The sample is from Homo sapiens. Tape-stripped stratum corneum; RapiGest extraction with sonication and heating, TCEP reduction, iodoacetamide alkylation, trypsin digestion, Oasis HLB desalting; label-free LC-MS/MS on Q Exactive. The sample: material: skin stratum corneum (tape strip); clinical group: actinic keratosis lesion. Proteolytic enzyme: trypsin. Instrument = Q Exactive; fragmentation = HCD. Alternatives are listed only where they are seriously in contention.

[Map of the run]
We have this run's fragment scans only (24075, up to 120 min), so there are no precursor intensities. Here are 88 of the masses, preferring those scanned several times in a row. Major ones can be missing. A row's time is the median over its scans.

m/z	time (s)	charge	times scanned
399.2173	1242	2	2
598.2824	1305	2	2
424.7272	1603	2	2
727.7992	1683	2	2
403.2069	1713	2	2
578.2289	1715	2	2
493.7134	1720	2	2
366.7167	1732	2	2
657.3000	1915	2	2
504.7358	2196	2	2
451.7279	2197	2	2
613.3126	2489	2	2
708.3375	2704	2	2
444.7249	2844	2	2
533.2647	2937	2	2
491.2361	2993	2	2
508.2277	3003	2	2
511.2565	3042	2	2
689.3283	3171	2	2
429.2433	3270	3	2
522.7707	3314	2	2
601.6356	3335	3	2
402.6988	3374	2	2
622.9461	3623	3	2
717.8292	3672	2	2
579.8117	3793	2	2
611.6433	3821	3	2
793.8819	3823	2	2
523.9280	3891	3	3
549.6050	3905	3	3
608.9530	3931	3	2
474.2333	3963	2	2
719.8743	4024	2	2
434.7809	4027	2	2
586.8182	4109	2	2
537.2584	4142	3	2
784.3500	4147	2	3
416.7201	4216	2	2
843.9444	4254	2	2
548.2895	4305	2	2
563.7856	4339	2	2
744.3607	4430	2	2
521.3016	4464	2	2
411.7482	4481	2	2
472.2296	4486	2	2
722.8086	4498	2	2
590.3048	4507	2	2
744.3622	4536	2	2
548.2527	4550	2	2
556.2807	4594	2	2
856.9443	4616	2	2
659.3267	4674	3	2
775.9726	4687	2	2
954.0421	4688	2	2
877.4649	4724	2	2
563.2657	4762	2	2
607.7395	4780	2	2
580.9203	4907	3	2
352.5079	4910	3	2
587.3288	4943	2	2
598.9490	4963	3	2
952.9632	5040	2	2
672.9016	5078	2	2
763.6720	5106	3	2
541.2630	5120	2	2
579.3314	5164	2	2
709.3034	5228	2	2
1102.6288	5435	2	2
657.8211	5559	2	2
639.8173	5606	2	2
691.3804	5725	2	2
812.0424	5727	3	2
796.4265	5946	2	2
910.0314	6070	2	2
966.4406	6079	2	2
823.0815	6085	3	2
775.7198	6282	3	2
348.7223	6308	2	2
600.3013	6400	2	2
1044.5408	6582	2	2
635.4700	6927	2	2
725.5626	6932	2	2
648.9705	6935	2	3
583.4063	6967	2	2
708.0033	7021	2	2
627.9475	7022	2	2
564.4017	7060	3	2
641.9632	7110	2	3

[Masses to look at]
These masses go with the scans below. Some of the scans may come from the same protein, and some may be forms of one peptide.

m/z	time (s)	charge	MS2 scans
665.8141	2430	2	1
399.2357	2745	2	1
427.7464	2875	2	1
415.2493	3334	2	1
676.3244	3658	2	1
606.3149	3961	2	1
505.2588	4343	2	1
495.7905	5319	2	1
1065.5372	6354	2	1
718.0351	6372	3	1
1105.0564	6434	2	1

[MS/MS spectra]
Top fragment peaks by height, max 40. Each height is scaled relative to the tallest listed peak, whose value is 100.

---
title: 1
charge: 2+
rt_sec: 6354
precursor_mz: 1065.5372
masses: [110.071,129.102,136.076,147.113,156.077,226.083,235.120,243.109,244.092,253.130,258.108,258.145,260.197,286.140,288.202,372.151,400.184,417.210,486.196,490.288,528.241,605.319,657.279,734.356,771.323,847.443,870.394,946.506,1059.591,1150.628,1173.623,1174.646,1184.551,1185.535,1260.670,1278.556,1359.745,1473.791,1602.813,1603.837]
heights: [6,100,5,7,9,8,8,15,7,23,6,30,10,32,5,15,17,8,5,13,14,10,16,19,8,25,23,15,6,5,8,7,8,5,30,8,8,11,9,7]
What it could be:
1) [Carbamidomethyl]-VENQENVSNLVIEDTELK	0.70
Protein: Adenylyl cyclase-associated protein 1 (CAP1, Q01518), if the peptide is right
Peak annotations: 129.102: a1, 147.113: y1, 226.083: internal-EN-H2O, 243.109: internal-NQ, 244.092: internal-EN, 258.108: internal-QE, 258.145: a2, 260.197: y2, 286.140: b2, 372.151: internal-ENQ, 400.184: b3, 486.196: internal-NQEN, 490.288: y4, 528.241: b4, 605.319: y5, 657.279: b5, 734.356: y6, 771.323: b6, 847.443: y7, 870.394: b7, 946.506: y8, 1059.591: y9, 1173.623: y10, 1184.551: b10, 1260.670: y11, 1359.745: y12, 1473.791: y13, 1602.813: y14

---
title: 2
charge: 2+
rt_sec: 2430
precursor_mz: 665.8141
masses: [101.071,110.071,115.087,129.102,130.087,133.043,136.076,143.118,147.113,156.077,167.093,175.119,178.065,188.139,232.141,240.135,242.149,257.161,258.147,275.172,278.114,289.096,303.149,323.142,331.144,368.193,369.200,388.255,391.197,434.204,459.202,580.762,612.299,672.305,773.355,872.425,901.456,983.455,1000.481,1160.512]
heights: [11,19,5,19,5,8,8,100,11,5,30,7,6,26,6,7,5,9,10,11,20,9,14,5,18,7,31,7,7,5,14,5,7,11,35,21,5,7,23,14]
What it could be:
1) [Carbamidomethyl]-LC[Carbamidomethyl]QVTSTDHGR	0.85
Protein: Sialidase-2 (NEU2, Q9Y3R4)
Peak annotations: 101.071: imm(Q), 110.071: imm(H), 133.043: imm(C(cam)), 143.118: a1, 175.119: y1, 232.141: y2, 289.096: internal-C[Carbamidomethyl]Q, 303.149: a2, 331.144: b2, 369.200: y3, 459.202: b3, 580.762: y10²⁺, 672.305: y6, 773.355: y7, 872.425: y8, 983.455: y9-NH3, 1000.481: y9, 1160.512: y10

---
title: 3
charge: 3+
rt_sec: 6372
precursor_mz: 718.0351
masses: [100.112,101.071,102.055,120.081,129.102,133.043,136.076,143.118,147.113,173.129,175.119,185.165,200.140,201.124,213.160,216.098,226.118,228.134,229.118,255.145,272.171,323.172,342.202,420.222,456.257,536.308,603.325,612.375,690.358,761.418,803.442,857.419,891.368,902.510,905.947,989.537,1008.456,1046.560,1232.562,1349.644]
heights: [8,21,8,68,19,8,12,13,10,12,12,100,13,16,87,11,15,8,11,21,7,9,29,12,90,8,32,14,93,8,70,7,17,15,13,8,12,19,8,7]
What it could be:
1) LVEPPPQGC[Carbamidomethyl]QGSVISFPSPR	0.99
Protein: Sialidase-2 (NEU2, Q9Y3R4)
Peak annotations: 101.071: imm(Q), 102.055: imm(E), 120.081: imm(F), 133.043: imm(C(cam)), 173.129: internal-IS-CO, 175.119: y1, 185.165: a2, 201.124: internal-IS, 213.160: b2, 226.118: internal-PQ, 229.118: internal-VE, 255.145: y2-NH3, 272.171: y2, 323.172: internal-PPQ, 342.202: b3, 420.222: internal-PPPQ, 456.257: y4, 536.308: b5, 603.325: y5, 690.358: y6, 761.418: b7, 803.442: y7, 857.419: y16²⁺, 902.510: y8, 905.947: y17²⁺, 989.537: y9, 1046.560: y10, 1232.562: b12-H2O, 1349.644: b13

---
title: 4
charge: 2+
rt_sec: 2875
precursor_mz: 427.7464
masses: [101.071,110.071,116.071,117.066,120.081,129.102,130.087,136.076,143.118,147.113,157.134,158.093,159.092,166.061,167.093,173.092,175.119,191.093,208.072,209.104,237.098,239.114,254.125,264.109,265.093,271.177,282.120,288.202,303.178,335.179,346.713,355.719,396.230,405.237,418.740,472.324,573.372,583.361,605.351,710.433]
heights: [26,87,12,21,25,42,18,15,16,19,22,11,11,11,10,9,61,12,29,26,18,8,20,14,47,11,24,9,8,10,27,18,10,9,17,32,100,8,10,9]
What it could be:
1) [Carbamidomethyl]-SHTALLR	0.85
Protein: Lysosome-associated membrane glycoprotein 2 (LAMP2, P13473)
Peak annotations: 110.071: imm(H), 117.066: a1, 158.093: y1-NH3, 173.092: internal-TA, 175.119: y1, 239.114: internal-HT, 254.125: a2, 264.109: b2-H2O, 271.177: y2-NH3, 282.120: b2, 288.202: y2, 346.713: y6-H2O²⁺, 355.719: y6²⁺, 418.740: parent-H2O²⁺, 472.324: y4, 573.372: y5, 710.433: y6

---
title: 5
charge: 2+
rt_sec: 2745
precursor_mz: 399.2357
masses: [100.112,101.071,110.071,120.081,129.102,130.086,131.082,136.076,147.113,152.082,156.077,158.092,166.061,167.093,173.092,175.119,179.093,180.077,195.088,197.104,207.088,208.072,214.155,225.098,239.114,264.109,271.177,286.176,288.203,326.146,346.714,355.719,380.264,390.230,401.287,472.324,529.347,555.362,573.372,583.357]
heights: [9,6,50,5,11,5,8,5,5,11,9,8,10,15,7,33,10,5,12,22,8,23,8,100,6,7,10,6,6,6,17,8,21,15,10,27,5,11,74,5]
Relative to scan 4, the neutral mass is about 57.02 Da lighter. Shared peaks include that scan's y1, y2, y4, y5 and y6²⁺. Moved by the same mass: that scan's b2 to 225.098.
What it could be:
1) SHTALLR	0.99
Protein: Lysosome-associated membrane glycoprotein 2 (LAMP2, P13473)
Peak annotations: 110.071: imm(H), 158.092: y1-NH3, 173.092: internal-TA, 175.119: y1, 197.104: a2, 207.088: b2-H2O, 225.098: b2, 239.114: internal-HT, 271.177: y2-NH3, 286.176: internal-TAL, 288.203: y2, 326.146: b3, 346.714: y6-H2O²⁺, 355.719: y6²⁺, 390.230: parent-H2O²⁺, 401.287: y3, 472.324: y4, 555.362: y5-H2O, 573.372: y5

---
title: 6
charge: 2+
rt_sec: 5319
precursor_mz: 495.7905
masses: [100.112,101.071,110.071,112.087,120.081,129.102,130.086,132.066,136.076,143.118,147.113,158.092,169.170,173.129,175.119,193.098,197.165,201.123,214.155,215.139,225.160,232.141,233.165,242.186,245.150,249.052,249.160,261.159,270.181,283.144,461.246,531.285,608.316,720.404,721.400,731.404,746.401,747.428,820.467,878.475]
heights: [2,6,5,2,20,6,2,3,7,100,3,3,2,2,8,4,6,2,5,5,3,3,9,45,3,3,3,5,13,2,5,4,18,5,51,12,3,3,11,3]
What it could be:
1) [Carbamidomethyl]-IVIFTQGR	0.85
Protein: Adenosine kinase (ADK, P55263)
Peak annotations: 101.071: imm(Q), 112.087: imm(R-NH3), 120.081: imm(F), 143.118: a1, 158.092: y1-NH3, 175.119: y1, 232.141: y2, 233.165: internal-IF-CO, 242.186: a2, 261.159: internal-IF, 270.181: b2, 461.246: y4, 608.316: y5, 721.400: y6, 820.467: y7

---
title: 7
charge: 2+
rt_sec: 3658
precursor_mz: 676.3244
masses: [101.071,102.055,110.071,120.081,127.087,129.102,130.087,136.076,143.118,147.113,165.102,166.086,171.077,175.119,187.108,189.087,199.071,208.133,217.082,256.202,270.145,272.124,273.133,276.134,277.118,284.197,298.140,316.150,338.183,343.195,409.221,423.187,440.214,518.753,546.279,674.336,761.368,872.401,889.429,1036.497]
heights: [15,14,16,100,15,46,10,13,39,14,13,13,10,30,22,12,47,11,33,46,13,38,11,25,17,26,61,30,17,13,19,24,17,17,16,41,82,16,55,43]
What it could be:
1) ESVFQSGAHAYR	0.99
Protein: Sialidase-2 (NEU2, Q9Y3R4)
Peak annotations: 101.071: imm(Q), 102.055: a1, 110.071: imm(H), 120.081: imm(F), 136.076: imm(Y), 175.119: y1, 187.108: internal-SV, 189.087: a2, 199.071: b2-H2O, 217.082: b2, 276.134: internal-FQ, 298.140: b3-H2O, 316.150: b3, 338.183: y2, 409.221: y3, 518.753: y9²⁺, 546.279: y4, 674.336: y6, 761.368: y7, 872.401: y8-NH3, 889.429: y8, 1036.497: y9

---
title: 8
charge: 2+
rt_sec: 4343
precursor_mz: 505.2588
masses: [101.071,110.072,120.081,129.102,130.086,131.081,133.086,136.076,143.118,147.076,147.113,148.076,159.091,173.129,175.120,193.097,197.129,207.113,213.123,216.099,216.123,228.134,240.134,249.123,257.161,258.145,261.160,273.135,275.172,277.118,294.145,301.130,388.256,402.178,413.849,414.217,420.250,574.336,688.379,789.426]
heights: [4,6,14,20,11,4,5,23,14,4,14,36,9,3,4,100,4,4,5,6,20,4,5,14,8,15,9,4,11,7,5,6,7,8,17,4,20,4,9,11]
What it could be:
1) [Carbamidomethyl]-YTNWIQK	0.90
Protein: Kallikrein-6 (KLK6, Q92876)
Peak annotations: 101.071: imm(Q), 129.102: y1-H2O, 130.086: y1-NH3, 136.076: imm(Y), 147.113: y1, 159.091: imm(W), 193.097: a1, 216.099: internal-TN, 257.161: y2-H2O, 258.145: y2-NH3, 273.135: internal-NW-CO, 275.172: y2, 294.145: a2, 301.130: internal-NW, 388.256: y3, 402.178: internal-TNW, 414.217: internal-NWI, 574.336: y4, 688.379: y5, 789.426: y6

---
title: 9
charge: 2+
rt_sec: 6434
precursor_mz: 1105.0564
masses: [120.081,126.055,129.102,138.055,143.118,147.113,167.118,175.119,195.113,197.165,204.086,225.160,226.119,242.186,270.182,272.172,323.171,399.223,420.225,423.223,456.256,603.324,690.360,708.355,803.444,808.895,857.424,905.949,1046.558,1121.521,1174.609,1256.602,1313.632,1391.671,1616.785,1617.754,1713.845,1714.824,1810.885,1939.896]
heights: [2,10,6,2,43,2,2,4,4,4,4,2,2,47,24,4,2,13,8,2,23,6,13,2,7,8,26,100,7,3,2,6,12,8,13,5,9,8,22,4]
Relative to scan 3, this peptide measures about 57.01 Da heavier. Recurring here: that scan's y2, y4, y5, y6, y7, y10, y16²⁺ and y17²⁺. Moved by the same mass: that scan's b2 to 270.182, b3 to 399.223.
What it could be:
1) [Carbamidomethyl]-LVEPPPQGC[Carbamidomethyl]QGSVISFPSPR	0.70
Protein: Sialidase-2 (NEU2, Q9Y3R4), if the peptide is right
Peak annotations: 120.081: imm(F), 143.118: a1, 167.118: internal-PP-CO, 175.119: y1, 195.113: internal-PP, 226.119: internal-PQ, 242.186: a2, 270.182: b2, 272.172: y2, 323.171: internal-PPQ, 399.223: b3, 420.225: internal-PPPQ, 423.223: internal-VEPP, 456.256: y4, 603.324: y5, 690.360: y6, 803.444: y7, 808.895: y15²⁺, 857.424: y16²⁺, 905.949: y17²⁺, 1046.558: y10, 1174.609: y11, 1391.671: y13, 1616.785: y15, 1713.845: y16, 1810.885: y17

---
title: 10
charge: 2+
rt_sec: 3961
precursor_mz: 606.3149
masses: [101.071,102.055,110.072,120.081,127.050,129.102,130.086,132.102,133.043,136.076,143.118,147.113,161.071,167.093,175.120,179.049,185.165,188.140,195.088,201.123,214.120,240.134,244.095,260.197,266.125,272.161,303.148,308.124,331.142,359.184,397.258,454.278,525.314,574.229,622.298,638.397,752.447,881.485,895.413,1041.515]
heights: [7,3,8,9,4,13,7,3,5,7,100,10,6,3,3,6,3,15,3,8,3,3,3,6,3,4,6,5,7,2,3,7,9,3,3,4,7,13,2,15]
What it could be:
1) [Carbamidomethyl]-LC[Carbamidomethyl]ENIAGHLK	0.85
Protein: Catalase (CAT, P04040)
Peak annotations: 102.055: imm(E), 110.072: imm(H), 129.102: y1-H2O, 130.086: y1-NH3, 133.043: imm(C(cam)), 143.118: a1, 147.113: y1, 167.093: internal-GH-CO, 195.088: internal-GH, 244.095: internal-EN, 260.197: y2, 266.125: internal-AGH, 303.148: a2, 331.142: b2, 397.258: y3, 454.278: y4, 525.314: y5, 574.229: b4, 638.397: y6, 752.447: y7, 881.485: y8, 1041.515: y9

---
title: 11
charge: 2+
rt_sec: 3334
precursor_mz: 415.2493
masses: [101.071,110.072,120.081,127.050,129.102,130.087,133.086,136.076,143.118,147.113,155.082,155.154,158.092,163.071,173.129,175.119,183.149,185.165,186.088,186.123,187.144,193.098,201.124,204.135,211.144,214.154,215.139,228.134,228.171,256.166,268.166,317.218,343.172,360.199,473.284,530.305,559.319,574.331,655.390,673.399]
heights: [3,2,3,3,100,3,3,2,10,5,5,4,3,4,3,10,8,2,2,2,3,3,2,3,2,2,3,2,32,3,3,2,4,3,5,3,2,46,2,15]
What it could be:
1) [Carbamidomethyl]-VVTLNAR	0.85
Protein: Sialidase-2 (NEU2, Q9Y3R4)
Peak annotations: 129.102: a1, 158.092: y1-NH3, 173.129: internal-VT-CO, 175.119: y1, 186.088: internal-NA, 187.144: internal-TL-CO, 201.124: internal-VT, 215.139: internal-TL, 228.134: internal-LN, 228.171: a2, 256.166: b2, 343.172: y3-NH3, 360.199: y3, 473.284: y4, 574.331: y5, 673.399: y6

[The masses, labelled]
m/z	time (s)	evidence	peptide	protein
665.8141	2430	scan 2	[Carbamidomethyl]-LC[Carbamidomethyl]QVTSTDHGR	NEU2
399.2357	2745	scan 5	SHTALLR	LAMP2
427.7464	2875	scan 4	[Carbamidomethyl]-SHTALLR	LAMP2
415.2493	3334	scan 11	[Carbamidomethyl]-VVTLNAR	NEU2
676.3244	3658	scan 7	ESVFQSGAHAYR	NEU2
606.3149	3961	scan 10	[Carbamidomethyl]-LC[Carbamidomethyl]ENIAGHLK	CAT
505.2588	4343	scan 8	[Carbamidomethyl]-YTNWIQK	KLK6
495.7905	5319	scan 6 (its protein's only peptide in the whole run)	[Carbamidomethyl]-IVIFTQGR	ADK (rests on one peptide)
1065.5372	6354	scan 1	[Carbamidomethyl]-VENQENVSNLVIEDTELK (uncertain)	CAP1, if the peptide is right
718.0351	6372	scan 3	LVEPPPQGC[Carbamidomethyl]QGSVISFPSPR	NEU2
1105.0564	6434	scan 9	[Carbamidomethyl]-LVEPPPQGC[Carbamidomethyl]QGSVISFPSPR (uncertain)	NEU2, if the peptide is right

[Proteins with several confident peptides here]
- Scans 2, 3, 7 and 11: 4 peptides of Sialidase-2 (NEU2, Q9Y3R4). These scans cover residues 10-21, 124-134, 231-237 and 264-283 of its 380 residues. Scan 9 may belong here too.